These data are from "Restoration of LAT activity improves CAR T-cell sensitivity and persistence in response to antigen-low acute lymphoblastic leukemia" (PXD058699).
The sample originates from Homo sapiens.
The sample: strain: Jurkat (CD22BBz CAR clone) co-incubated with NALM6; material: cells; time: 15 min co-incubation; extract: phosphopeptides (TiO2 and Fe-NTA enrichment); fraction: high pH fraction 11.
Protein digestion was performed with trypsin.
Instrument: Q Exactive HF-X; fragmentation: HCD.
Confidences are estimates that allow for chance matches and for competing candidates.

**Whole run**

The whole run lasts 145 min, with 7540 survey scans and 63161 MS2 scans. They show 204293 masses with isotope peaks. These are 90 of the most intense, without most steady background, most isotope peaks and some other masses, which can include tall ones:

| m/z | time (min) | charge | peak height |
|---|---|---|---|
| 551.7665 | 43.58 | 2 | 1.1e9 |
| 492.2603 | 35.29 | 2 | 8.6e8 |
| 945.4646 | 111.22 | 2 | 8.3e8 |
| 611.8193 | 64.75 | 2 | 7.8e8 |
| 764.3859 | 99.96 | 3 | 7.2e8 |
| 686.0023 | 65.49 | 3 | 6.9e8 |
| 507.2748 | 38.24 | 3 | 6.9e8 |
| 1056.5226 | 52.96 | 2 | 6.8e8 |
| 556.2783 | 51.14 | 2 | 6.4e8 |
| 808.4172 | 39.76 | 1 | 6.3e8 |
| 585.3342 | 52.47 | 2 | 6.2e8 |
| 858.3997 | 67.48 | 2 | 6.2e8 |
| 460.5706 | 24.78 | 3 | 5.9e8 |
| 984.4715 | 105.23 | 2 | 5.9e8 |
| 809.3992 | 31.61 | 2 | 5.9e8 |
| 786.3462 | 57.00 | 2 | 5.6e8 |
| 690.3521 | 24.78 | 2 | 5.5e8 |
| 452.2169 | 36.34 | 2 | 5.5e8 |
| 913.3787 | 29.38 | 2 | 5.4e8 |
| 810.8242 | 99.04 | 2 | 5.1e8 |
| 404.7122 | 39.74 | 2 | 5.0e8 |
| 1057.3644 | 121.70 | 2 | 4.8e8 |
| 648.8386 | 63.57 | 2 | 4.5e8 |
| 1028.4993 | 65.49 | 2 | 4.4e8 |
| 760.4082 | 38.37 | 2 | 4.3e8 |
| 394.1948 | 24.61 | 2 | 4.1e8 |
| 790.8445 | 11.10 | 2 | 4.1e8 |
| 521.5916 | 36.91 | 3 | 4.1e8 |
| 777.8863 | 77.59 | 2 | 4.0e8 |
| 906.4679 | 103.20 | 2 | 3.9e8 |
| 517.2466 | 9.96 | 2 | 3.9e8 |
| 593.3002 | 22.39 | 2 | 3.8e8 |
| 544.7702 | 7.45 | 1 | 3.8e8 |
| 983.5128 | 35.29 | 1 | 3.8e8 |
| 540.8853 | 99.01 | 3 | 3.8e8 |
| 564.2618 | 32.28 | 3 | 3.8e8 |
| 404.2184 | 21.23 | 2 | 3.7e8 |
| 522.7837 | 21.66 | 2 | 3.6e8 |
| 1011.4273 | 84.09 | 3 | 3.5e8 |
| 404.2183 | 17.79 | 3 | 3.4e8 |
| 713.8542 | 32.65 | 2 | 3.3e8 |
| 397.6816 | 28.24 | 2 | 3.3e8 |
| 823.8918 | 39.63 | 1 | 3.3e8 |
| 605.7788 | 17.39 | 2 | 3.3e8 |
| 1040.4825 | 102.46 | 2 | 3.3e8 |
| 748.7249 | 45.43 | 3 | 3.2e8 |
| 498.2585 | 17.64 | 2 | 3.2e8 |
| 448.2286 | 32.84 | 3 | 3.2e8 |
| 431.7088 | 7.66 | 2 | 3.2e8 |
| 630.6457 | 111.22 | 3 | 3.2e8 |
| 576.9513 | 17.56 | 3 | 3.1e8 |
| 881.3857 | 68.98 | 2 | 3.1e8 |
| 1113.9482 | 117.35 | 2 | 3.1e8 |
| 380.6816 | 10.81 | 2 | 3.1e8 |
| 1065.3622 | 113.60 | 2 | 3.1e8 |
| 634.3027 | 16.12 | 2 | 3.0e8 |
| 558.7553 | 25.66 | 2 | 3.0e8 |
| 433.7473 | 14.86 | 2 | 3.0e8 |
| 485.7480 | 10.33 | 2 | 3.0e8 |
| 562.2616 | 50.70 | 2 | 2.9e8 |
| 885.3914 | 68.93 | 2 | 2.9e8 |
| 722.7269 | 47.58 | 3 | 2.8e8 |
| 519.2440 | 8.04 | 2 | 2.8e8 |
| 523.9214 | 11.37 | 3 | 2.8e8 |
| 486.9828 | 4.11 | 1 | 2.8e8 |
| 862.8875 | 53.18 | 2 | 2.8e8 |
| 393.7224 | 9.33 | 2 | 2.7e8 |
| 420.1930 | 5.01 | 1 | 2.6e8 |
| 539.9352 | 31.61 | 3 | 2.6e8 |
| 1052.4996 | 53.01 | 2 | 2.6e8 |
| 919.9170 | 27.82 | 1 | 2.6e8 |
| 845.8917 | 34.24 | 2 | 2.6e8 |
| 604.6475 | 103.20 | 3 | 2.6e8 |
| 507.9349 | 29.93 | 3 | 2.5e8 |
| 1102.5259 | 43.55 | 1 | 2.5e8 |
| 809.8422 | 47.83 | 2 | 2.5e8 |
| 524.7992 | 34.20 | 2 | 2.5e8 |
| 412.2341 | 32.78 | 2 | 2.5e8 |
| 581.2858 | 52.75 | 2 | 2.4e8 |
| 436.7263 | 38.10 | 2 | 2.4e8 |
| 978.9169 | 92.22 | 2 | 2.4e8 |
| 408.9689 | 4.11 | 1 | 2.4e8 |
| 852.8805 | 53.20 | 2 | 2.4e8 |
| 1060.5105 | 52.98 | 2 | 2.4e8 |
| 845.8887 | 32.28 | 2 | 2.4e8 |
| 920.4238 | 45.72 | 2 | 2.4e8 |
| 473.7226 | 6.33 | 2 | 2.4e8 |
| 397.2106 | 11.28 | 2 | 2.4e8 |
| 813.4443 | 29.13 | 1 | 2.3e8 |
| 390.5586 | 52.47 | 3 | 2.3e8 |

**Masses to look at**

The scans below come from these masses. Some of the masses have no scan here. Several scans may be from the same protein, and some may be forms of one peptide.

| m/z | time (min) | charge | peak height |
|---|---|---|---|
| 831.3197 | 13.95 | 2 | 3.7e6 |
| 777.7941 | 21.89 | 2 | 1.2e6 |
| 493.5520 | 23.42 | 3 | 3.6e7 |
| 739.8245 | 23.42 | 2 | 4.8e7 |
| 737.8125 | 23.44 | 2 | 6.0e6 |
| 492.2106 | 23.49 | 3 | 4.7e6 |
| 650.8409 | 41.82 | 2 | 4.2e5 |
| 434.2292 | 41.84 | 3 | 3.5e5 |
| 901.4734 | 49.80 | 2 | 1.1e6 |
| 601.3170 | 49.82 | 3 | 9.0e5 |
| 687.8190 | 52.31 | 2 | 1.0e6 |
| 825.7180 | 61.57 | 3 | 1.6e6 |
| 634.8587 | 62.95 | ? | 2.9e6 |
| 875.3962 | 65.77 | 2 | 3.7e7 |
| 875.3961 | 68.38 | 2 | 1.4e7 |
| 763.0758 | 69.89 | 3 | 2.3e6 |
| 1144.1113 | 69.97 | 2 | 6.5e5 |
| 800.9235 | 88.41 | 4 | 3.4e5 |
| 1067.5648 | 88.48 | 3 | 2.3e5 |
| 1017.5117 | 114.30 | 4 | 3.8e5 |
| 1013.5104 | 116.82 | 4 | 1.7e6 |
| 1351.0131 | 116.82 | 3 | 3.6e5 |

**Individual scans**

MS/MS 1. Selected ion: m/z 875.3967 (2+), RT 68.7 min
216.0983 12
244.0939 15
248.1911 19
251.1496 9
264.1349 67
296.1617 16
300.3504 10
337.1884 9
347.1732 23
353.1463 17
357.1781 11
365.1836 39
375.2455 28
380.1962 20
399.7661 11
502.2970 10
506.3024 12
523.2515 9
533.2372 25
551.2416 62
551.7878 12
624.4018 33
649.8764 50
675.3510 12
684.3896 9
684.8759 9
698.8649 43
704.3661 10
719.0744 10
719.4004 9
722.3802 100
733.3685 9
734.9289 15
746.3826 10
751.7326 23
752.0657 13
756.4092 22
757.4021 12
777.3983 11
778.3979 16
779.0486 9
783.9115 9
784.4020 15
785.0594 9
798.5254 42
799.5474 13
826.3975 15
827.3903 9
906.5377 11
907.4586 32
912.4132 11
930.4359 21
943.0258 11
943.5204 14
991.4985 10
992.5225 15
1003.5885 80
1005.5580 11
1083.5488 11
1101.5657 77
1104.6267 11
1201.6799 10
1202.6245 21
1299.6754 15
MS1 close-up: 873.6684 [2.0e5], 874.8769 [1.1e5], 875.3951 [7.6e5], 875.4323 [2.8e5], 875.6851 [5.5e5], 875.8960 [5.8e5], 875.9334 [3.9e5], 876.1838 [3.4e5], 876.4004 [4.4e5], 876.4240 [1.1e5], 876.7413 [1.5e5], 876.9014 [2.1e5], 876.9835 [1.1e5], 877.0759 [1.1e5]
Peptide matches:
1) GES[Phospho]PPTPPGQPPIS[Phospho]PK[Label:2H(4)], probability 99%
Source protein: Phosphatidylinositol 3,4,5-trisphosphate 5-phosphatase 1 (INPP5D, Q92835)
Peak annotations: {"248.1911": "y2", "296.1617": "internal PPT", "353.1463": "b4-H3PO4", "380.1962": "internal PPGQ", "502.2970": "y10-H3PO4++", "551.2416": "b6-H3PO4", "624.4018": "y6-H3PO4", "649.8764": "y13-H3PO4++", "698.8649": "y13++", "704.3661": "y6-H2O", "722.3802": "y6", "733.3685": "y14-H3PO4++", "906.5377": "y9-H3PO4", "907.4586": "y8", "930.4359": "b10-H3PO4", "1003.5885": "y10-H3PO4", "1083.5488": "y10-H2O", "1101.5657": "y10", "1201.6799": "y12-H3PO4", "1202.6245": "y11", "1299.6754": "y12"}

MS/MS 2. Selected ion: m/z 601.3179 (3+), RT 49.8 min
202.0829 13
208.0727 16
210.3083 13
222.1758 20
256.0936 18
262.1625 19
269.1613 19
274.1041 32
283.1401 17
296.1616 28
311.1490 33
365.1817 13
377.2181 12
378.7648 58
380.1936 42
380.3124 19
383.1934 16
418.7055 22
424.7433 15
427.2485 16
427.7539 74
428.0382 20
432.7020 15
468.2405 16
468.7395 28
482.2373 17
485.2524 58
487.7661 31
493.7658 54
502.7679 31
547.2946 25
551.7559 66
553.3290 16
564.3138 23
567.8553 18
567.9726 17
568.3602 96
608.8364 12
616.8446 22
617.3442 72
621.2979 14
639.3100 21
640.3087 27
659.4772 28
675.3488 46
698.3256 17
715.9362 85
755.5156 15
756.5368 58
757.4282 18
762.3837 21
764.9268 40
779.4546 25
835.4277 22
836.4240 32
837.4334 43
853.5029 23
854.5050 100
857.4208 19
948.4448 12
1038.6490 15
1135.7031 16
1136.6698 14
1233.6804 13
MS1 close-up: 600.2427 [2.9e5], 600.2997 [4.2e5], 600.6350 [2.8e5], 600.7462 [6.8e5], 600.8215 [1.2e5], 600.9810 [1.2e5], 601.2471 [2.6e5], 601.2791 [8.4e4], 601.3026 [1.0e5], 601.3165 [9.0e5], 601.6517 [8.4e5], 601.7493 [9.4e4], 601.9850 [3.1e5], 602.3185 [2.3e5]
Peptide matches:
1) GESPPTPPGQPPIS[Phospho]PK[Label:2H(4)]K[Label:2H(4)], probability 90%
Source protein: Phosphatidylinositol 3,4,5-trisphosphate 5-phosphatase 1 (INPP5D, Q92835)
Peak annotations: {"256.0936": "b3-H2O", "274.1041": "b3", "283.1401": "internal PGQ", "296.1616": "internal PPT", "378.7648": "y7-H3PO4++", "380.1936": "internal PPGQ", "380.3124": "y3", "383.1934": "internal SPPT", "427.7539": "y7++", "568.3602": "y11-H3PO4++", "608.8364": "y11-NH3++", "617.3442": "y11++", "659.4772": "y6-H3PO4", "715.9362": "y14-H3PO4++", "764.9268": "y14++", "854.5050": "y7", "948.4448": "b10", "1038.6490": "y10-H3PO4", "1135.7031": "y11-H3PO4", "1233.6804": "y11"}

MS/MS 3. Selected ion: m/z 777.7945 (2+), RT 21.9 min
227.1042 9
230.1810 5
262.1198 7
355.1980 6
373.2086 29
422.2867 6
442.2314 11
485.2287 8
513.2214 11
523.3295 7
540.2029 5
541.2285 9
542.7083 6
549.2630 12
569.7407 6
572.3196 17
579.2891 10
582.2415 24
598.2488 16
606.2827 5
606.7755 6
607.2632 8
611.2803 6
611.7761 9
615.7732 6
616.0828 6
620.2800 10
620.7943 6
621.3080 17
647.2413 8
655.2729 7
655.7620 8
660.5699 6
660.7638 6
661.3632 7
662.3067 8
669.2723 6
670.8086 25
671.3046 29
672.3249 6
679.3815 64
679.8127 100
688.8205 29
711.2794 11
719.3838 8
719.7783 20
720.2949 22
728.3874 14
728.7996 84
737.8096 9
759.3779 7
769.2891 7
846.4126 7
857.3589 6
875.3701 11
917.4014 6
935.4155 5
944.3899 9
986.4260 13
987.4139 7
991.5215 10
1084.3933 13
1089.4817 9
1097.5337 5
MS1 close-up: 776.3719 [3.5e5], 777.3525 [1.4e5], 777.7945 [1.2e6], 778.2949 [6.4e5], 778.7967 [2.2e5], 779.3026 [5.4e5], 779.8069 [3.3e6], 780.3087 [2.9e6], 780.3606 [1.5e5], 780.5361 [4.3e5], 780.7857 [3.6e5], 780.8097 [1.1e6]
Peptide matches:
1) FNGGHS[Phospho]PTHS[Phospho]PEK, probability 98%
Source protein: CD2-associated protein (CD2AP, Q9Y5K6)
Peak annotations: {"262.1198": "b2", "355.1980": "y3-H2O", "373.2086": "y3", "442.2314": "y4-H3PO4", "485.2287": "a5", "513.2214": "b5", "540.2029": "y4", "541.2285": "y9-H3PO4++", "542.7083": "b10-H3PO4++", "569.7407": "y10-H3PO4++", "579.2891": "y5-H3PO4", "582.2415": "b6-H3PO4", "598.2488": "y11-H3PO4++", "647.2413": "y11++", "655.2729": "y12-H3PO4++", "728.7996": "p-H3PO4++", "769.2891": "p-NH3++", "857.3589": "y7-H2O", "875.3701": "y7", "917.4014": "b9-H3PO4", "944.3899": "y8-H3PO4", "1084.3933": "b10-H3PO4"}

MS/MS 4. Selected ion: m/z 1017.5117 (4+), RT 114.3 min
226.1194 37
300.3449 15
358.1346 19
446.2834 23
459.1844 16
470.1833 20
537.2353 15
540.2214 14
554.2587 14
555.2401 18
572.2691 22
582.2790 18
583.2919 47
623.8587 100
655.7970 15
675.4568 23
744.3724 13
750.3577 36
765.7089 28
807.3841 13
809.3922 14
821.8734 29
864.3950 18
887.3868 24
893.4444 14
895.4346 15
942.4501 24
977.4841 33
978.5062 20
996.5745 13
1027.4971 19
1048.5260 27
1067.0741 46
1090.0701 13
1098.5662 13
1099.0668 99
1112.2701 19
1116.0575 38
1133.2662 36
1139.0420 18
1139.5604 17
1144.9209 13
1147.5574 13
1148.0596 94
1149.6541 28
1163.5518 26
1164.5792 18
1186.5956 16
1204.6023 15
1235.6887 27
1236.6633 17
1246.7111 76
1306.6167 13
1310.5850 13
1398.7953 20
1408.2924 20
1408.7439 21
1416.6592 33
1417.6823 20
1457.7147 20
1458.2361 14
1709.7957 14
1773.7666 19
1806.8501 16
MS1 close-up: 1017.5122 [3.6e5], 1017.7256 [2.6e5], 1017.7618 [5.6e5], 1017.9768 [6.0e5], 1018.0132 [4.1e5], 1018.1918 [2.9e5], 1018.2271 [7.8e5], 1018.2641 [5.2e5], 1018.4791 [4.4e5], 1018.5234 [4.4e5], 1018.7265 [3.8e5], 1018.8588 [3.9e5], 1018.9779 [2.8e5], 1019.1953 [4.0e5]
Peptide matches:
1) NAGDTLPQEDLPLTK[Label:2H(4)]PEM[Oxidation]FENPLYGS[Phospho]LSSFPK[Label:2H(4)]PAPR[Label:13C(6)], probability 40%
2) NAGDTLPQEDLPLTK[Label:2H(4)]PEM[Oxidation]FENPLY[Phospho]GSLSSFPK[Label:2H(4)]PAPR[Label:13C(6)], probability 25%
3) NAGDTLPQEDLPLTK[Label:2H(4)]PEM[Oxidation]FENPLYGSLS[Phospho]SFPK[Label:2H(4)]PAPR[Label:13C(6)], probability 10%
4) NAGDTLPQEDLPLTK[Label:2H(4)]PEM[Oxidation]FENPLYGSLSS[Phospho]FPK[Label:2H(4)]PAPR[Label:13C(6)], probability 10%
The fragments leave the site open.
Source protein: Phosphatidylinositol 3,4,5-trisphosphate 5-phosphatase 1 (INPP5D, Q92835)
Peak annotations for the first candidate: {"358.1346": "b4", "446.2834": "y4", "459.1844": "b5", "554.2587": "b6-H2O", "555.2401": "b6-NH3", "572.2691": "b6", "675.4568": "y6", "977.4841": "b18-NH3++", "1186.5956": "y21-H3PO4++"}

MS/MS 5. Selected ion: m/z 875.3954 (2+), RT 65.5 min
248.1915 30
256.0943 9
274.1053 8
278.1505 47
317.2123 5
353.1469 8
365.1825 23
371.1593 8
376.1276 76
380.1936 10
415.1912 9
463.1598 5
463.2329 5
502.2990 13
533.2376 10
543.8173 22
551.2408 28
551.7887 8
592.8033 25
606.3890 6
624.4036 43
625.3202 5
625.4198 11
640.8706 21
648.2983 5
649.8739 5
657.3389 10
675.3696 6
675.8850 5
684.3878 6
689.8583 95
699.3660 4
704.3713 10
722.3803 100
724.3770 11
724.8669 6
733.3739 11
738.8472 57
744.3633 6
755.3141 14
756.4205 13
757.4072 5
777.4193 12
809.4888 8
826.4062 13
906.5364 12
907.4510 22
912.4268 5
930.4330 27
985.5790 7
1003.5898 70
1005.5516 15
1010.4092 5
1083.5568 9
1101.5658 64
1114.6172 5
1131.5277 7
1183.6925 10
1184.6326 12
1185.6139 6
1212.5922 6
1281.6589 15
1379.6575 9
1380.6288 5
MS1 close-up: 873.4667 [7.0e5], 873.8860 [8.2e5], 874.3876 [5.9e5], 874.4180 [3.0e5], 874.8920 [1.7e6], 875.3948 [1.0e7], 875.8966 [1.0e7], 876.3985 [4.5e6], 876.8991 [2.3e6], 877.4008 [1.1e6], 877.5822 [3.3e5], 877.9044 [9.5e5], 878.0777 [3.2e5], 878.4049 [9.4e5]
Same precursor as scan 1, but 3 min earlier. A modification may sit on another residue here, which would move the fragments between the two sites. The peaks in common include scan 1's y2, y6, y8 and y10.
Peptide matches:
1) GESPPT[Phospho]PPGQPPIS[Phospho]PK[Label:2H(4)], probability 99%
Source protein: Phosphatidylinositol 3,4,5-trisphosphate 5-phosphatase 1 (INPP5D, Q92835)
Peak annotations: {"248.1915": "y2", "256.0943": "b3-H2O", "274.1053": "b3", "317.2123": "y3-H3PO4", "353.1469": "b4-H2O", "371.1593": "b4", "376.1276": "internal PPT[Phospho]", "380.1936": "internal PPGQ", "415.1912": "y3", "463.1598": "internal SPPT[Phospho]", "502.2990": "y10-H3PO4++", "551.2408": "b6-H3PO4", "592.8033": "y11-H3PO4++", "624.4036": "y6-H3PO4", "625.3202": "y5", "648.2983": "b7-H3PO4", "689.8583": "y13-H3PO4++", "704.3713": "y6-H2O", "722.3803": "y6", "733.3739": "y14-H3PO4++", "738.8472": "y13++", "809.4888": "y8-H3PO4", "826.4062": "p-H3PO4++", "906.5364": "y9-H3PO4", "907.4510": "y8", "930.4330": "b10-H3PO4", "1003.5898": "y10-H3PO4", "1010.4092": "b10-H2O", "1083.5568": "y10-H2O", "1101.5658": "y10", "1281.6589": "y12-H3PO4", "1379.6575": "y12"}

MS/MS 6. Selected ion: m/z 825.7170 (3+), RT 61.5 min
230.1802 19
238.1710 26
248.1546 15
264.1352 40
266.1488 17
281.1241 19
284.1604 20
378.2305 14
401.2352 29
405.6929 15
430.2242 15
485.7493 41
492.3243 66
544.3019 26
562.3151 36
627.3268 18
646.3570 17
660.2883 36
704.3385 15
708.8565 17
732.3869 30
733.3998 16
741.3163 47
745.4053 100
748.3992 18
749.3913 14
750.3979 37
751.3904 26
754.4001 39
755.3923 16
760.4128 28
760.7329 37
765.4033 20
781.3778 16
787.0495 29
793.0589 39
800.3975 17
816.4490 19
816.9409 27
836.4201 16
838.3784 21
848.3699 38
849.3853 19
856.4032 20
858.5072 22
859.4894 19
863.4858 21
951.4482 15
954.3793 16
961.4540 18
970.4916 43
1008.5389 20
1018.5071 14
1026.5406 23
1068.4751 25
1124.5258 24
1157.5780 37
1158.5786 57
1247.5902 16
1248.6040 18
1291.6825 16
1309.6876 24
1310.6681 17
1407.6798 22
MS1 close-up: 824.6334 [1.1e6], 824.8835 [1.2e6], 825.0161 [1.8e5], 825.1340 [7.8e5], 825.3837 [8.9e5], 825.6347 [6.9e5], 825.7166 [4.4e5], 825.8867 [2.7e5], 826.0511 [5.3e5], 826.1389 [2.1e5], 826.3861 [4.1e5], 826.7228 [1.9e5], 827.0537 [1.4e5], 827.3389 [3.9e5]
Peptide matches:
1) K[Label:2H(4)]DTC[Carbamidomethyl]YS[Phospho]PK[Label:2H(4)]PSVYLSTPSS[Phospho]ASK[Label:2H(4)], probability 55%
2) K[Label:2H(4)]DTC[Carbamidomethyl]YS[Phospho]PK[Label:2H(4)]PSVYLSTPSSAS[Phospho]K[Label:2H(4)], probability 15%
3) K[Label:2H(4)]DTC[Carbamidomethyl]YS[Phospho]PK[Label:2H(4)]PSVYLSTPS[Phospho]SASK[Label:2H(4)], probability 10%
4) K[Label:2H(4)]DT[Phospho]C[Carbamidomethyl]YSPK[Label:2H(4)]PSVYLSTPSS[Phospho]ASK[Label:2H(4)], probability 10%
The fragments leave the site open.
Source protein: CD2-associated protein (CD2AP, Q9Y5K6)
Peak annotations for the first candidate: {"238.1710": "y2", "248.1546": "b2", "266.1488": "internal PSV-H2O", "284.1604": "internal PSV", "378.2305": "y4-H3PO4", "485.7493": "b8-H3PO4++", "562.3151": "y6-H3PO4", "627.3268": "b11-H3PO4++", "660.2883": "y6", "704.3385": "y13++", "708.8565": "b12-H3PO4++", "741.3163": "b6-H3PO4", "750.3979": "y8-H3PO4", "765.4033": "b13-H3PO4++", "793.0589": "p-H3PO4+++", "838.3784": "b7-H3PO4", "848.3699": "y8", "849.3853": "b14-NH3++", "863.4858": "y9-H3PO4", "961.4540": "y9", "970.4916": "b8-H3PO4", "1026.5406": "y10-H3PO4", "1068.4751": "b8", "1124.5258": "y10", "1309.6876": "y13-H3PO4", "1407.6798": "y13"}

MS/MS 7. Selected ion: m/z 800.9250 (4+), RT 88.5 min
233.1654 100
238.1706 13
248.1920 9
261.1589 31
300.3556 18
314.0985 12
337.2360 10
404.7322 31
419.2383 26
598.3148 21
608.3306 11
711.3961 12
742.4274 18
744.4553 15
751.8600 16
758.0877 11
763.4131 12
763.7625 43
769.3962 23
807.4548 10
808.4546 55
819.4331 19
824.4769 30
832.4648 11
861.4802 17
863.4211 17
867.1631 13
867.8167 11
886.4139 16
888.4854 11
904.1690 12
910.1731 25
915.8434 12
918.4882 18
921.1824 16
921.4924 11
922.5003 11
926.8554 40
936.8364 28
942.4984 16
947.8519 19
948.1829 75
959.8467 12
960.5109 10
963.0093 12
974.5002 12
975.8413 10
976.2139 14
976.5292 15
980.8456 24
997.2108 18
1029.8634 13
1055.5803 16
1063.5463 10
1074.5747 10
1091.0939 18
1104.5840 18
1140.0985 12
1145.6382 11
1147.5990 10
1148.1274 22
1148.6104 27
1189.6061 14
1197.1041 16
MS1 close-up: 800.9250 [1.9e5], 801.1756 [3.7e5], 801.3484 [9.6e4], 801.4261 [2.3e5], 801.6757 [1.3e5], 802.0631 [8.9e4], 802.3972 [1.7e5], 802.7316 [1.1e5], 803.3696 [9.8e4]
Peptide matches:
1) LFDQQLS[Phospho]PGLR[Label:13C(6)]PR[Label:13C(6)]PQVPGEANPINM[Oxidation]VSK[Label:2H(4)], probability 90%
Source protein: Phosphatidylinositol 3,4,5-trisphosphate 5-phosphatase 1 (INPP5D, Q92835)
Peak annotations: {"233.1654": "a2", "238.1706": "y2", "261.1589": "b2", "337.2360": "y3", "404.7322": "y7++", "598.3148": "y5", "711.3961": "y6", "744.4553": "y7-CH4SO", "763.7625": "y21+++", "808.4546": "y7", "819.4331": "y22+++", "921.4924": "y17-H2O++", "922.5003": "y8", "942.4984": "y25+++", "963.0093": "b16++", "980.8456": "y26+++", "1029.8634": "y27+++", "1055.5803": "b19-H3PO4++", "1091.0939": "b20-H3PO4++", "1104.5840": "b19++", "1140.0985": "b20++", "1148.1274": "b21-H3PO4++", "1197.1041": "b21++"}

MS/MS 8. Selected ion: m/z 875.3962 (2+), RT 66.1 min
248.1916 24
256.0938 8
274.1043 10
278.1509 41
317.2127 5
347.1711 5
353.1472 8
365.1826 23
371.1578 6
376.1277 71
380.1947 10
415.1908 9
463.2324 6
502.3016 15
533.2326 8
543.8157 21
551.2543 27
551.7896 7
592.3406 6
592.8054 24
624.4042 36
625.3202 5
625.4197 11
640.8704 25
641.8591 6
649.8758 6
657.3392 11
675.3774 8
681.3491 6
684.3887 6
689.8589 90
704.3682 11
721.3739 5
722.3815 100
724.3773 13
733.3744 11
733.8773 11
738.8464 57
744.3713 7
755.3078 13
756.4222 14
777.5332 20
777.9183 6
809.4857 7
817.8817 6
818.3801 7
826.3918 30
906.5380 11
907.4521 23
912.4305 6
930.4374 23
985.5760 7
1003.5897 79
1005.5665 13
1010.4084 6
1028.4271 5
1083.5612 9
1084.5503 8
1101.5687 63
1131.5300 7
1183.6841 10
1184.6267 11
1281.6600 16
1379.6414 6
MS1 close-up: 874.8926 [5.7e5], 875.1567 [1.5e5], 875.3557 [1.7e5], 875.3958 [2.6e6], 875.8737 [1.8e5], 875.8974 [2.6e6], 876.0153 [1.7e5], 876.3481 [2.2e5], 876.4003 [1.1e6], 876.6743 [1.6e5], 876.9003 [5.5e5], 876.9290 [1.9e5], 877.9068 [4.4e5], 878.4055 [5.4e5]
Same precursor as scan 1, but 3 min earlier. A modification may sit on another residue here, which would move the fragments between the two sites. Shared peaks include scan 1's y2, y6 and y10.
Peptide matches:
1) GESPPT[Phospho]PPGQPPIS[Phospho]PK[Label:2H(4)], probability 99%
Source protein: Phosphatidylinositol 3,4,5-trisphosphate 5-phosphatase 1 (INPP5D, Q92835)
Peak annotations: {"248.1916": "y2", "256.0938": "b3-H2O", "274.1043": "b3", "317.2127": "y3-H3PO4", "353.1472": "b4-H2O", "371.1578": "b4", "376.1277": "internal PPT[Phospho]", "380.1947": "internal PPGQ", "415.1908": "y3", "502.3016": "y10-H3PO4++", "592.8054": "y11-H3PO4++", "624.4042": "y6-H3PO4", "689.8589": "y13-H3PO4++", "704.3682": "y6-H2O", "722.3815": "y6", "733.3744": "y14-H3PO4++", "733.8773": "y14-H3PO4++ isotope", "738.8464": "y13++", "809.4857": "y8-H3PO4", "906.5380": "y9-H3PO4", "930.4374": "b10-H3PO4", "1003.5897": "y10-H3PO4", "1010.4084": "b10-H2O", "1083.5612": "y10-H2O", "1084.5503": "y10-NH3", "1101.5687": "y10", "1281.6600": "y12-H3PO4", "1379.6414": "y12"}

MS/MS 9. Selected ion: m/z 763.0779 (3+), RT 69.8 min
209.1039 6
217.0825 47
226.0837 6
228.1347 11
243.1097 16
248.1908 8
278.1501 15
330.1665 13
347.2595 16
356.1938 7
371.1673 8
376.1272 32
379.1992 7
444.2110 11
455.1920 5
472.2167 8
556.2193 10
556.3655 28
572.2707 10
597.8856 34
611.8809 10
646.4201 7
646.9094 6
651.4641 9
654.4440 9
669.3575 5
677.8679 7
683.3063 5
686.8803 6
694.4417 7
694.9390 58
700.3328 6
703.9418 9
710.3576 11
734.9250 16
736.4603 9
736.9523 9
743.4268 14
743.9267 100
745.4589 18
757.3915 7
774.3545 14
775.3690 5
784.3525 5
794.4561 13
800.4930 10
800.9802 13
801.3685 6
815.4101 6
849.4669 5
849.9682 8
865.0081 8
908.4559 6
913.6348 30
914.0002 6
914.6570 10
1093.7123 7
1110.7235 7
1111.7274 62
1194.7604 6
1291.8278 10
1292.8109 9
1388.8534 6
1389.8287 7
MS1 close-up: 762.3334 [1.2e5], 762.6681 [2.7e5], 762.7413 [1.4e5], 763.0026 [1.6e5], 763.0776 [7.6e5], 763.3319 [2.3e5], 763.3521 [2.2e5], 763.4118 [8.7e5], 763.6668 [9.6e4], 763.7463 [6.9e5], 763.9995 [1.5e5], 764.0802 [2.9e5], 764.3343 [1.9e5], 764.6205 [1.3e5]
Peptide matches:
1) SEINQQTPPT[Phospho]PTPR[Label:13C(6)]PPLPVK[Label:2H(4)], probability 99%
Source protein: Phosphatidylinositol 3,4,5-trisphosphate 5-phosphatase 1 (INPP5D, Q92835)
Peak annotations: {"217.0825": "b2", "228.1347": "internal IN", "243.1097": "internal NQ", "330.1665": "b3", "347.2595": "y3", "356.1938": "internal INQ", "371.1673": "internal NQQ", "376.1272": "internal PPT[Phospho]", "444.2110": "b4", "472.2167": "internal NQQT", "556.3655": "y10++", "572.2707": "b5", "597.8856": "y11-H3PO4++", "646.4201": "y12-H3PO4++", "654.4440": "y6", "683.3063": "b6-NH3", "686.8803": "y12-NH3++", "694.9390": "y13-H3PO4++", "700.3328": "b6", "734.9250": "y13-H2O++", "743.9267": "y13++", "745.4589": "y14-H3PO4++", "757.3915": "p-NH3+++", "784.3525": "b7-NH3", "794.4561": "y14++", "801.3685": "b7", "849.4669": "y15-H2O++", "849.9682": "y15-NH3++", "913.6348": "y8", "914.0002": "y16-NH3++", "1093.7123": "y10-H2O", "1111.7274": "y10", "1194.7604": "y11-H3PO4", "1291.8278": "y12-H3PO4", "1388.8534": "y13-H3PO4"}

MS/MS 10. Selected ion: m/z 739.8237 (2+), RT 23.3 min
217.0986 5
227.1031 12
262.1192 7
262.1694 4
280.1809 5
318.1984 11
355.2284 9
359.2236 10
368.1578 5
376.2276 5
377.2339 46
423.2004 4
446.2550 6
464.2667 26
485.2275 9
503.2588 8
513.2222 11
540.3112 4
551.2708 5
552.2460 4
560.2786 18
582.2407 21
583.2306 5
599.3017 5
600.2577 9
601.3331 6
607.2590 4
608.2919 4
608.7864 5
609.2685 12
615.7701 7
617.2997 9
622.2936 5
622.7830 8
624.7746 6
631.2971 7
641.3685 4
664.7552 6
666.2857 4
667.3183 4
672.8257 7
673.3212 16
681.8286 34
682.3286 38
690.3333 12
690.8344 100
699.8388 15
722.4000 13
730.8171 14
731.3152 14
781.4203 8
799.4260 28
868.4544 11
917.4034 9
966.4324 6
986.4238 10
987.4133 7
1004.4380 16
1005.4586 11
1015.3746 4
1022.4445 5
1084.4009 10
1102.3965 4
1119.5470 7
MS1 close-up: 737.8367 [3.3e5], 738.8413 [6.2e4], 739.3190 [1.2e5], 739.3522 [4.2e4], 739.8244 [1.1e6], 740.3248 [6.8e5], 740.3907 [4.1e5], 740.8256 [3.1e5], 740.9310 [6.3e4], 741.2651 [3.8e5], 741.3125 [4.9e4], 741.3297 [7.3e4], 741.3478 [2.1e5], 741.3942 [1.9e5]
Relative to scan 3, this peptide measures about 75.94 Da lighter. Recurring here: that scan's b2 and b5. Moved by the same mass, divided by the ion's charge: scan 3's y4 to 464.2667, y7 to 799.4260, y11++ to 609.2685.
Peptide matches:
1) FNGGHS[Phospho]PTHSPEK[Label:2H(4)], probability 98%
Source protein: CD2-associated protein (CD2AP, Q9Y5K6)
Peak annotations: {"227.1031": "internal PE", "262.1192": "b2", "262.1694": "y2-H2O", "280.1809": "y2", "359.2236": "y3-H2O", "377.2339": "y3", "423.2004": "internal PTHS", "446.2550": "y4-H2O", "464.2667": "y4", "485.2275": "a5", "503.2588": "y9-H3PO4++", "513.2222": "b5", "552.2460": "y9++", "560.2786": "y11-H3PO4++", "582.2407": "b6-H3PO4", "600.2577": "y11-H2O++", "601.3331": "y5", "609.2685": "y11++", "615.7701": "b12-H3PO4++", "617.2997": "y12-H3PO4++", "664.7552": "b12++", "666.2857": "y12++", "690.8344": "p-H3PO4++", "730.8171": "p-H2O++", "731.3152": "p-NH3++", "781.4203": "y7-H2O", "799.4260": "y7", "868.4544": "y8-H3PO4", "917.4034": "b9-H3PO4", "966.4324": "y8", "1004.4380": "b10-H3PO4", "1015.3746": "b9", "1084.4009": "b10-H2O", "1119.5470": "y11-H3PO4"}

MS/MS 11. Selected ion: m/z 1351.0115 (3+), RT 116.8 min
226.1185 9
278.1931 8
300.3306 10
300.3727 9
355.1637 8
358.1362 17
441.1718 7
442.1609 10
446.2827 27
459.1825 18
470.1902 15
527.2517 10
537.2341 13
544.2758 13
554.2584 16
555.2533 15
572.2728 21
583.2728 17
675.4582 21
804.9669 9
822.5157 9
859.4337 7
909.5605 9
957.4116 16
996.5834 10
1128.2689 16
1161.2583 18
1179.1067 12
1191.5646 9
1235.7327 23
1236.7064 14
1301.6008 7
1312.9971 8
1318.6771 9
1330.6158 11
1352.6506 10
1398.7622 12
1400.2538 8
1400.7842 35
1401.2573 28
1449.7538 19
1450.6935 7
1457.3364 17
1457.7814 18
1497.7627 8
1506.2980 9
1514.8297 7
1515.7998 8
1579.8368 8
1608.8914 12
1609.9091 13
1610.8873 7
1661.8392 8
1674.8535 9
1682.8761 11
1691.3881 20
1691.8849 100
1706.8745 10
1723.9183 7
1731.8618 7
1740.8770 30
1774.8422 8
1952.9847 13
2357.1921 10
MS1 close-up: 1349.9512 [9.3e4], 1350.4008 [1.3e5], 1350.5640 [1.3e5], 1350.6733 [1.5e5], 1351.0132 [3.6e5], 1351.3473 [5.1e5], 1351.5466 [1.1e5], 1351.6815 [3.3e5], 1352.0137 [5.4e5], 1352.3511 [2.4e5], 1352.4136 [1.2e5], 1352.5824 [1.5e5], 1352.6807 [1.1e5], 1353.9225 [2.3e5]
Peptide matches:
1) NAGDTLPQEDLPLTK[Label:2H(4)]PEMFENPLYGS[Phospho]LSSFPK[Label:2H(4)]PAPR[Label:13C(6)], probability 80%
2) NAGDTLPQEDLPLTK[Label:2H(4)]PEMFENPLYGSLS[Phospho]SFPK[Label:2H(4)]PAPR[Label:13C(6)], probability 5%
The fragments leave the site open.
Source protein: Phosphatidylinositol 3,4,5-trisphosphate 5-phosphatase 1 (INPP5D, Q92835)
Peak annotations for the first candidate: {"226.1185": "internal PQ", "278.1931": "y2", "355.1637": "internal PQE", "358.1362": "b4", "441.1718": "b5-H2O", "442.1609": "b5-NH3", "446.2827": "y4", "459.1825": "b5", "470.1902": "internal PQED", "544.2758": "a6", "554.2584": "b6-H2O", "572.2728": "b6", "583.2728": "internal PQEDL", "675.4582": "y6", "804.9669": "y15-H3PO4++", "822.5157": "y7", "909.5605": "y8", "996.5834": "y9", "1235.7327": "y12-H3PO4", "1312.9971": "y35+++", "1398.7622": "y13-H3PO4", "1400.2538": "y25-H3PO4++", "1579.8368": "b15-H2O", "1608.8914": "y15-H3PO4", "1682.8761": "y29-H2O++", "1691.3881": "y30-H3PO4++", "1691.8849": "y29++", "1706.8745": "y15", "1731.8618": "y30-NH3++"}

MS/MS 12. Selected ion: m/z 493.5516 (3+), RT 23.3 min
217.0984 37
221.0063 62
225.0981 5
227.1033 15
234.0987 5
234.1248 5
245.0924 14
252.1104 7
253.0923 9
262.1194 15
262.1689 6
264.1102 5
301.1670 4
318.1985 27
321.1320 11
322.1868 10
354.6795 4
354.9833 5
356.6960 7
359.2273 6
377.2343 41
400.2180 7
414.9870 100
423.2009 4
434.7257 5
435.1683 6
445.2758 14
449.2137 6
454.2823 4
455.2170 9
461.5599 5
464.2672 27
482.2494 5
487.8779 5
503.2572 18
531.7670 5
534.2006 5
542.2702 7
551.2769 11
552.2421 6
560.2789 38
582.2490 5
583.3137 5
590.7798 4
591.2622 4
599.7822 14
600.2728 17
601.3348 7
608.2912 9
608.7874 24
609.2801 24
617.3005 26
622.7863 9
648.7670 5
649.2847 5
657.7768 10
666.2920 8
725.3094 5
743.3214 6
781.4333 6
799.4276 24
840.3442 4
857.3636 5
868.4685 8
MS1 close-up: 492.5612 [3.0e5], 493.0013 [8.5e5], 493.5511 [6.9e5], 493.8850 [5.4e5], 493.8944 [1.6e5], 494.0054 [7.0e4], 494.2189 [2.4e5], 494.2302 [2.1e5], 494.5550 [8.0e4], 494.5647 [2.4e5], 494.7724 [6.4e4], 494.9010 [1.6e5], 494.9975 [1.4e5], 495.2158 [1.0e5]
The same neutral mass as scan 10, at another charge and at about the same time. Shared peaks include scan 10's b2, y3, y4, y7, y9++ and y12++.
Peptide matches:
1) FNGGHS[Phospho]PTHSPEK[Label:2H(4)], probability 99%
Source protein: CD2-associated protein (CD2AP, Q9Y5K6)
Peak annotations: {"234.1248": "a2", "245.0924": "b2-NH3", "252.1104": "internal GGH", "262.1194": "b2", "262.1689": "y2-H2O", "301.1670": "y5++", "359.2273": "y3-H2O", "377.2343": "y3", "400.2180": "y7++", "423.2009": "internal PTHS", "434.7257": "y8-H3PO4++", "464.2672": "y4", "487.8779": "p-NH3+++", "503.2572": "y9-H3PO4++", "531.7670": "y10-H3PO4++", "552.2421": "y9++", "560.2789": "y11-H3PO4++", "582.2490": "b6-H3PO4", "583.3137": "y5-H2O", "617.3005": "y12-H3PO4++", "657.7768": "y12-NH3++", "666.2920": "y12++", "799.4276": "y7"}

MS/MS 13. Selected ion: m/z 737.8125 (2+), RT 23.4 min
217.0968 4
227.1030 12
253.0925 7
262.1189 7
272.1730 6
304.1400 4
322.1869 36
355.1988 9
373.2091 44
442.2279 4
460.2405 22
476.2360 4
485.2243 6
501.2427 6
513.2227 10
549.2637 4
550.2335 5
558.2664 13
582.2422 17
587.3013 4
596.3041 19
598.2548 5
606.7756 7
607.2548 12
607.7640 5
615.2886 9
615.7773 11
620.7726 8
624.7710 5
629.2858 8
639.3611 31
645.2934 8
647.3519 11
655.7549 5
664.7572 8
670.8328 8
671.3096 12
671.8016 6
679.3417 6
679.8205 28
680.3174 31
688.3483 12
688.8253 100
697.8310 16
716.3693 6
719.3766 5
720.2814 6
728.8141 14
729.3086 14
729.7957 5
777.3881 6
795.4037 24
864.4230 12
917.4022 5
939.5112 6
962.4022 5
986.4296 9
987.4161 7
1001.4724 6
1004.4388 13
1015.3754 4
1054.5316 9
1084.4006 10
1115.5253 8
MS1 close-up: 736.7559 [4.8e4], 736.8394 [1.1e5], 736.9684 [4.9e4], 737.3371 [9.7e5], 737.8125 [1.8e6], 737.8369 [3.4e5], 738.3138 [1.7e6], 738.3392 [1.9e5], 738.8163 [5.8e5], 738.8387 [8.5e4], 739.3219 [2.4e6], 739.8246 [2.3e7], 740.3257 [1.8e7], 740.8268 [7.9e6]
Relative to scan 3, this peptide measures about 79.96 Da lighter. Shared peaks include that scan's b2, b5 and y3. Shifted by that mass, divided by the ion's charge: that scan's y4 to 460.2405, y7 to 795.4037, y11++ to 607.2548.
Peptide matches:
1) FNGGHS[Phospho]PTHSPEK, probability 99%
Source protein: CD2-associated protein (CD2AP, Q9Y5K6)
Peak annotations: {"227.1030": "internal PE", "262.1189": "b2", "355.1988": "y3-H2O", "373.2091": "y3", "442.2279": "y4-H2O", "460.2405": "y4", "485.2243": "a5", "501.2427": "y9-H3PO4++", "513.2227": "b5", "550.2335": "y9++", "558.2664": "y11-H3PO4++", "582.2422": "b6-H3PO4", "598.2548": "y11-H2O++", "607.2548": "y11++", "615.2886": "y12-H3PO4++", "655.7549": "b12-H2O++", "664.7572": "b12++", "688.8253": "p-H3PO4++", "777.3881": "y7-H2O", "795.4037": "y7", "864.4230": "y8-H3PO4", "917.4022": "b9-H3PO4", "962.4022": "y8", "1001.4724": "y9-H3PO4", "1004.4388": "b10-H3PO4", "1015.3754": "b9", "1084.4006": "b10-H2O", "1115.5253": "y11-H3PO4"}

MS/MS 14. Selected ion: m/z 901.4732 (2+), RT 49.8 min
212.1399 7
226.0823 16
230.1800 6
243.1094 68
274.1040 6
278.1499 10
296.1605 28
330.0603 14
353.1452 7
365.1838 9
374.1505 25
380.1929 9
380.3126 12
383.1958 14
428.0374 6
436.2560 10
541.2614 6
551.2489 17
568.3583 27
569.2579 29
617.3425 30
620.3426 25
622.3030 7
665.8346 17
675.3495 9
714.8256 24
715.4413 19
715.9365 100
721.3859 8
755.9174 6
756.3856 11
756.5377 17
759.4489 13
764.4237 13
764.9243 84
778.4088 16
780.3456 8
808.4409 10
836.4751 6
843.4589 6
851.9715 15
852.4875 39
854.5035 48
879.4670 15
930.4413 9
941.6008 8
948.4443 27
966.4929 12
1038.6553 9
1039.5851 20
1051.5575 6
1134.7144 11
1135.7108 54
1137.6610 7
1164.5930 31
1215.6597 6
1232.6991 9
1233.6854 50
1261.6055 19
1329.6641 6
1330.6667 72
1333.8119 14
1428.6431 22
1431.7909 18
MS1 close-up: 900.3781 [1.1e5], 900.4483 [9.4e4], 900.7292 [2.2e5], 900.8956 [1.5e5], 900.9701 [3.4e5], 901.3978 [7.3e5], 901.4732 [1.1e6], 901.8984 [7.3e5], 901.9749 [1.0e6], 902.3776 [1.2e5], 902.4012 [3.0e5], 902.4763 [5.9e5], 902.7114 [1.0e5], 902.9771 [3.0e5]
Same neutral mass as scan 2, at another charge and at about the same time. Shared peaks include that scan's b3, b10, y3, y7, y11, y11++ and y14++.
Peptide matches:
1) GESPPTPPGQPPIS[Phospho]PK[Label:2H(4)]K[Label:2H(4)], probability 99%
Source protein: Phosphatidylinositol 3,4,5-trisphosphate 5-phosphatase 1 (INPP5D, Q92835)
Peak annotations: {"230.1800": "internal PK[Label:2H(4)]", "274.1040": "b3", "278.1499": "internal PPT-H2O", "296.1605": "internal PPT", "353.1452": "b4-H2O", "380.1929": "internal PPGQ", "380.3126": "y3", "383.1958": "internal SPPT", "436.2560": "internal QPPI", "541.2614": "a6", "551.2489": "b6-H2O", "568.3583": "y11-H3PO4++", "569.2579": "b6", "617.3425": "y11++", "715.9365": "y14-H3PO4++", "755.9174": "y14-H2O++", "759.4489": "y15-H3PO4++", "764.9243": "y14++", "808.4409": "y15++", "852.4875": "p-H3PO4++", "854.5035": "y7", "930.4413": "b10-H2O", "941.6008": "y9-H3PO4", "948.4443": "b10", "1038.6553": "y10-H3PO4", "1039.5851": "y9", "1135.7108": "y11-H3PO4", "1233.6854": "y11", "1333.8119": "y13-H3PO4", "1431.7909": "y13"}

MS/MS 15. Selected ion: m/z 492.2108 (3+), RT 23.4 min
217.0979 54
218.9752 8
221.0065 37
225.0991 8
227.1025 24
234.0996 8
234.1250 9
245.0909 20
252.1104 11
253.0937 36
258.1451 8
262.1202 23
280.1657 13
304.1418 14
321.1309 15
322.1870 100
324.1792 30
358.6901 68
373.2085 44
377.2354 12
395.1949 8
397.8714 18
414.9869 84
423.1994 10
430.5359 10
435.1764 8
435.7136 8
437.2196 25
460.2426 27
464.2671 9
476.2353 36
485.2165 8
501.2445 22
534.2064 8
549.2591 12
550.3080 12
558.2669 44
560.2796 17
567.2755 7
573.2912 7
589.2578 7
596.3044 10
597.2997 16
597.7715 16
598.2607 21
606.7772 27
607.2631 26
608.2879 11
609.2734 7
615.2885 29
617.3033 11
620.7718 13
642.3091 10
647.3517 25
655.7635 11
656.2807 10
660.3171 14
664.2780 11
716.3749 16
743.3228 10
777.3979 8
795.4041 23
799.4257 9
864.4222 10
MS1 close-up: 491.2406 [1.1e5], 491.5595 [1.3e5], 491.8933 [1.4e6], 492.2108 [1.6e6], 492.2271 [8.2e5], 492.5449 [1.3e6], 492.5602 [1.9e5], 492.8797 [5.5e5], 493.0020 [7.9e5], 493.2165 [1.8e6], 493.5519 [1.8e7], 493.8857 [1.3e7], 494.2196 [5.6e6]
The same neutral mass as scan 13, in a different charge state and at about the same time. Recurring here: scan 13's b2, y3, y4, y7 and y11++.
Peptide matches:
1) FNGGHS[Phospho]PTHSPEK, probability 98%
Source protein: CD2-associated protein (CD2AP, Q9Y5K6)
Peak annotations: {"234.1250": "a2", "245.0909": "b2-NH3", "252.1104": "internal GGH", "258.1451": "y2-H2O", "262.1202": "b2", "373.2085": "y3", "423.1994": "internal PTHS", "460.2426": "y4", "501.2445": "y9-H3PO4++", "558.2669": "y11-H3PO4++", "597.2997": "y5", "607.2631": "y11++", "615.2885": "y12-H3PO4++", "664.2780": "y12++", "777.3979": "y7-H2O", "795.4041": "y7", "864.4222": "y8-H3PO4"}

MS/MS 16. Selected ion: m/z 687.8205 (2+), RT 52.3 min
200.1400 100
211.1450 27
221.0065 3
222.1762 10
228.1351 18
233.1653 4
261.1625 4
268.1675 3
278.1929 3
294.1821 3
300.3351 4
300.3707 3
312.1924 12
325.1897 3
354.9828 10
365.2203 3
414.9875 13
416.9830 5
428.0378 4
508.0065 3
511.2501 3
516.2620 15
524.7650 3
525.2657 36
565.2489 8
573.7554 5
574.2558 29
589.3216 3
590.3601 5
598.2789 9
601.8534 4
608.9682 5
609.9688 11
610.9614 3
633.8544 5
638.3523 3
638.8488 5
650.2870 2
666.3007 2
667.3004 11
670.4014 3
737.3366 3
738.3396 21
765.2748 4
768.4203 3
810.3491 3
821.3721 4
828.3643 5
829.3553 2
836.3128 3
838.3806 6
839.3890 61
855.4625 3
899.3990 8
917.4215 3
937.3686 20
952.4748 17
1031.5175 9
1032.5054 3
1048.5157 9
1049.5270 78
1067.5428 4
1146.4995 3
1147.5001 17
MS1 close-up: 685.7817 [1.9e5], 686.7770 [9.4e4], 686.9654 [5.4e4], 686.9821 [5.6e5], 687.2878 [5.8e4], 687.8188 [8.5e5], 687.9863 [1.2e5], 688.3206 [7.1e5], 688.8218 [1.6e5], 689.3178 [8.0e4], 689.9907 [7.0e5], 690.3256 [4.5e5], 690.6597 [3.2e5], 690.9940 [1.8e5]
Peptide matches:
1) NIPLTAS[Phospho]SC[Carbamidomethyl]EAK[Label:2H(4)], probability 95%
Source protein: Phosphatidylinositol 3,4,5-trisphosphate 5-phosphatase 1 (INPP5D, Q92835)
Peak annotations: {"200.1400": "a2", "211.1450": "internal IP", "222.1762": "y2", "228.1351": "b2", "294.1821": "internal PLT-H2O", "312.1924": "internal PLT", "325.1897": "b3", "511.2501": "y4", "525.2657": "y10-H3PO4++", "565.2489": "y10-H2O++", "574.2558": "y10++", "598.2789": "y5", "667.3004": "y6-H3PO4", "738.3396": "y7-H3PO4", "765.2748": "y6", "836.3128": "y7", "839.3890": "y8-H3PO4", "937.3686": "y8", "952.4748": "y9-H3PO4", "1049.5270": "y10-H3PO4", "1147.5001": "y10"}

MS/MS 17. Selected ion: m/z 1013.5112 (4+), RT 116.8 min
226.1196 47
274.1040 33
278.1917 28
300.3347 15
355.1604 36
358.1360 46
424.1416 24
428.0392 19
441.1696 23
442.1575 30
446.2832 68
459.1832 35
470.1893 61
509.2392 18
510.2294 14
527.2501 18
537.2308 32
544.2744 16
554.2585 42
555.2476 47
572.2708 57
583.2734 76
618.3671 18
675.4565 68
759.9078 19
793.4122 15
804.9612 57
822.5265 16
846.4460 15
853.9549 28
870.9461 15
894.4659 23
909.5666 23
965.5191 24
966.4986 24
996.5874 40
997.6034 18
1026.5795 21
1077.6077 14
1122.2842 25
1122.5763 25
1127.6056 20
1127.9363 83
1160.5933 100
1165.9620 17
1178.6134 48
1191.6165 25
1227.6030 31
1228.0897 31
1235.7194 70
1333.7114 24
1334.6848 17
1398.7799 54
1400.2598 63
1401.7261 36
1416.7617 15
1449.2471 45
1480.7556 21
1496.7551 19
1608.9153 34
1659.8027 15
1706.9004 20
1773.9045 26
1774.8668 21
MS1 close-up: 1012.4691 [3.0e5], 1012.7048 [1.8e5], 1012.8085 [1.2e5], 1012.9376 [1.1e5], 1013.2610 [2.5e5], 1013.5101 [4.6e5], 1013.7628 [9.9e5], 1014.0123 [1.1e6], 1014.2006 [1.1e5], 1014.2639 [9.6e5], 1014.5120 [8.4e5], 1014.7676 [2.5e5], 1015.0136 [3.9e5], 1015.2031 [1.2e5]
Peptide matches:
1) NAGDTLPQEDLPLTK[Label:2H(4)]PEMFENPLYGS[Phospho]LSSFPK[Label:2H(4)]PAPR[Label:13C(6)], probability 90%
Source protein: Phosphatidylinositol 3,4,5-trisphosphate 5-phosphatase 1 (INPP5D, Q92835)
Peak annotations: {"226.1196": "internal PQ", "274.1040": "internal GDT", "278.1917": "y2", "355.1604": "internal PQE", "358.1360": "b4", "441.1696": "b5-H2O", "442.1575": "b5-NH3", "446.2832": "y4", "459.1832": "b5", "470.1893": "internal PQED", "544.2744": "a6", "554.2585": "b6-H2O", "555.2476": "b6-NH3", "572.2708": "b6", "583.2734": "internal PQEDL", "618.3671": "y12-H3PO4++", "675.4565": "y6", "804.9612": "y15-H3PO4++", "822.5265": "y7", "853.9549": "y15++", "909.5666": "y8", "966.4986": "y25+++", "996.5874": "y9", "1160.5933": "y30+++", "1178.6134": "y21-H3PO4++", "1227.6030": "y21++", "1235.7194": "y12-H3PO4", "1333.7114": "y12", "1398.7799": "y13-H3PO4", "1400.2598": "y25-H3PO4++", "1449.2471": "y25++", "1496.7551": "y13", "1608.9153": "y15-H3PO4", "1706.9004": "y15"}

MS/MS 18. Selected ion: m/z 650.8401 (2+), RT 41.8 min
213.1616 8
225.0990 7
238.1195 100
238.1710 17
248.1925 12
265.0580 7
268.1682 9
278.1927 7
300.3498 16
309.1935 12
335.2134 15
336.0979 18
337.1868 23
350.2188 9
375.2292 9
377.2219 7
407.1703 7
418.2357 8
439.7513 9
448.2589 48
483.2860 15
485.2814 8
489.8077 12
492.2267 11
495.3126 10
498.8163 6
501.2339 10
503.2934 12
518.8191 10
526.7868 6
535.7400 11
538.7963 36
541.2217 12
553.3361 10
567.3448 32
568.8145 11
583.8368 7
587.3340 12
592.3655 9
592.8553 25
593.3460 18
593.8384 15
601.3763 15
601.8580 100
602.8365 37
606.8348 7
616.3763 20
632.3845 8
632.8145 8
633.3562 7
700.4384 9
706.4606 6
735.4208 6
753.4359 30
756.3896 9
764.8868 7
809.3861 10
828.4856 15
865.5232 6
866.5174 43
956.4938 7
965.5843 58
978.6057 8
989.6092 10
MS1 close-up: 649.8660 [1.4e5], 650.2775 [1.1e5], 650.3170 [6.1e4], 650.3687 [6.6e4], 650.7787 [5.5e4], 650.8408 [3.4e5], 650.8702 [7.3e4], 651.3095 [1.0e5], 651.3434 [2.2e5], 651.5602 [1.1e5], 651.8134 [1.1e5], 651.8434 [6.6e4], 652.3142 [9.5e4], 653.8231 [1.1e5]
Peptide matches:
1) S[Phospho]PAVLHLQHSK[Label:2H(4)], probability 99%
Source protein: Phosphatidylinositol 3,4,5-trisphosphate 5-phosphatase 1 (INPP5D, Q92835)
Peak annotations: {"213.1616": "internal VL", "225.0990": "internal HS", "238.1195": "b3-H3PO4", "238.1710": "y2", "265.0580": "b2", "268.1682": "internal PAV", "336.0979": "b3", "337.1868": "b4-H3PO4", "350.2188": "internal VLH", "375.2292": "y3", "377.2219": "y6++", "485.2814": "y4-H2O", "503.2934": "y4", "518.8191": "y9++", "526.7868": "b10-H3PO4++", "567.3448": "y10++", "587.3340": "b6-H3PO4", "601.8580": "p-H3PO4++", "616.3763": "y5", "735.4208": "y6-H2O", "753.4359": "y6", "828.4856": "b8-H3PO4", "866.5174": "y7", "965.5843": "y8"}

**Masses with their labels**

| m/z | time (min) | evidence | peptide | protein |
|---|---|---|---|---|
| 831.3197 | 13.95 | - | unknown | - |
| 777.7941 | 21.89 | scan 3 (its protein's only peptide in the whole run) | FNGGHS[Phospho]PTHS[Phospho]PEK | CD2AP (rests on one peptide) |
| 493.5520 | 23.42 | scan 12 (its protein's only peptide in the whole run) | FNGGHS[Phospho]PTHSPEK[Label:2H(4)] | CD2AP (rests on one peptide) |
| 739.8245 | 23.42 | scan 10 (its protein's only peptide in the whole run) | FNGGHS[Phospho]PTHSPEK[Label:2H(4)] | CD2AP (rests on one peptide) |
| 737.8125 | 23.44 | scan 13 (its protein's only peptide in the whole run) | FNGGHS[Phospho]PTHSPEK | CD2AP (rests on one peptide) |
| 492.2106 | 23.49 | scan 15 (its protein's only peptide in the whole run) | FNGGHS[Phospho]PTHSPEK | CD2AP (rests on one peptide) |
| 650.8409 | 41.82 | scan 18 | S[Phospho]PAVLHLQHSK[Label:2H(4)] | INPP5D |
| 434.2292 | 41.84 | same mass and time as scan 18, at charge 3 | S[Phospho]PAVLHLQHSK[Label:2H(4)] | INPP5D |
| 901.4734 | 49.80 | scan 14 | GESPPTPPGQPPIS[Phospho]PK[Label:2H(4)]K[Label:2H(4)] | INPP5D |
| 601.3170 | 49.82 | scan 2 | GESPPTPPGQPPIS[Phospho]PK[Label:2H(4)]K[Label:2H(4)] | INPP5D |
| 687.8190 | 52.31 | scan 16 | NIPLTAS[Phospho]SC[Carbamidomethyl]EAK[Label:2H(4)] | INPP5D |
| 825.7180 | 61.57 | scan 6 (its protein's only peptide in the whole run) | K[Label:2H(4)]DTC[Carbamidomethyl]YS[Phospho]PK[Label:2H(4)]PSVYLSTPSS[Phospho]ASK[Label:2H(4)] (site uncertain) | CD2AP (rests on one peptide) |
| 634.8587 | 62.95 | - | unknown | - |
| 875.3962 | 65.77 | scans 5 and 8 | GESPPT[Phospho]PPGQPPIS[Phospho]PK[Label:2H(4)] | INPP5D |
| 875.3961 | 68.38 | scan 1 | GES[Phospho]PPTPPGQPPIS[Phospho]PK[Label:2H(4)] | INPP5D |
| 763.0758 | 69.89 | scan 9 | SEINQQTPPT[Phospho]PTPR[Label:13C(6)]PPLPVK[Label:2H(4)] | INPP5D |
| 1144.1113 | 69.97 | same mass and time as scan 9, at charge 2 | SEINQQTPPT[Phospho]PTPR[Label:13C(6)]PPLPVK[Label:2H(4)] | INPP5D |
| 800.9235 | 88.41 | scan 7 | LFDQQLS[Phospho]PGLR[Label:13C(6)]PR[Label:13C(6)]PQVPGEANPINM[Oxidation]VSK[Label:2H(4)] | INPP5D |
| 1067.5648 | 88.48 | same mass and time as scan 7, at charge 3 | LFDQQLS[Phospho]PGLR[Label:13C(6)]PR[Label:13C(6)]PQVPGEANPINM[Oxidation]VSK[Label:2H(4)] | INPP5D |
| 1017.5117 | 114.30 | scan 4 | NAGDTLPQEDLPLTK[Label:2H(4)]PEM[Oxidation]FENPLYGS[Phospho]LSSFPK[Label:2H(4)]PAPR[Label:13C(6)] (site uncertain) | INPP5D |
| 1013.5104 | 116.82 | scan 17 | NAGDTLPQEDLPLTK[Label:2H(4)]PEMFENPLYGS[Phospho]LSSFPK[Label:2H(4)]PAPR[Label:13C(6)] | INPP5D |
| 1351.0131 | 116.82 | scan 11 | NAGDTLPQEDLPLTK[Label:2H(4)]PEMFENPLYGS[Phospho]LSSFPK[Label:2H(4)]PAPR[Label:13C(6)] (site uncertain) | INPP5D |

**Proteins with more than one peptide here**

- Scans 1, 2, 4, 5, 7, 8, 9, 11, 14, 16, 17 and 18: 7 peptides of Phosphatidylinositol 3,4,5-trisphosphate 5-phosphatase 1 (INPP5D, Q92835). These scans cover residues 130-141, 237-264, 958-974, 999-1034 and 1127-1157 of its 1189 residues.
- Scans 3, 6, 10, 12, 13 and 15: 2 peptides of CD2-associated protein (CD2AP, Q9Y5K6). These scans cover residues 505-517 and 537-557 of its 639 residues.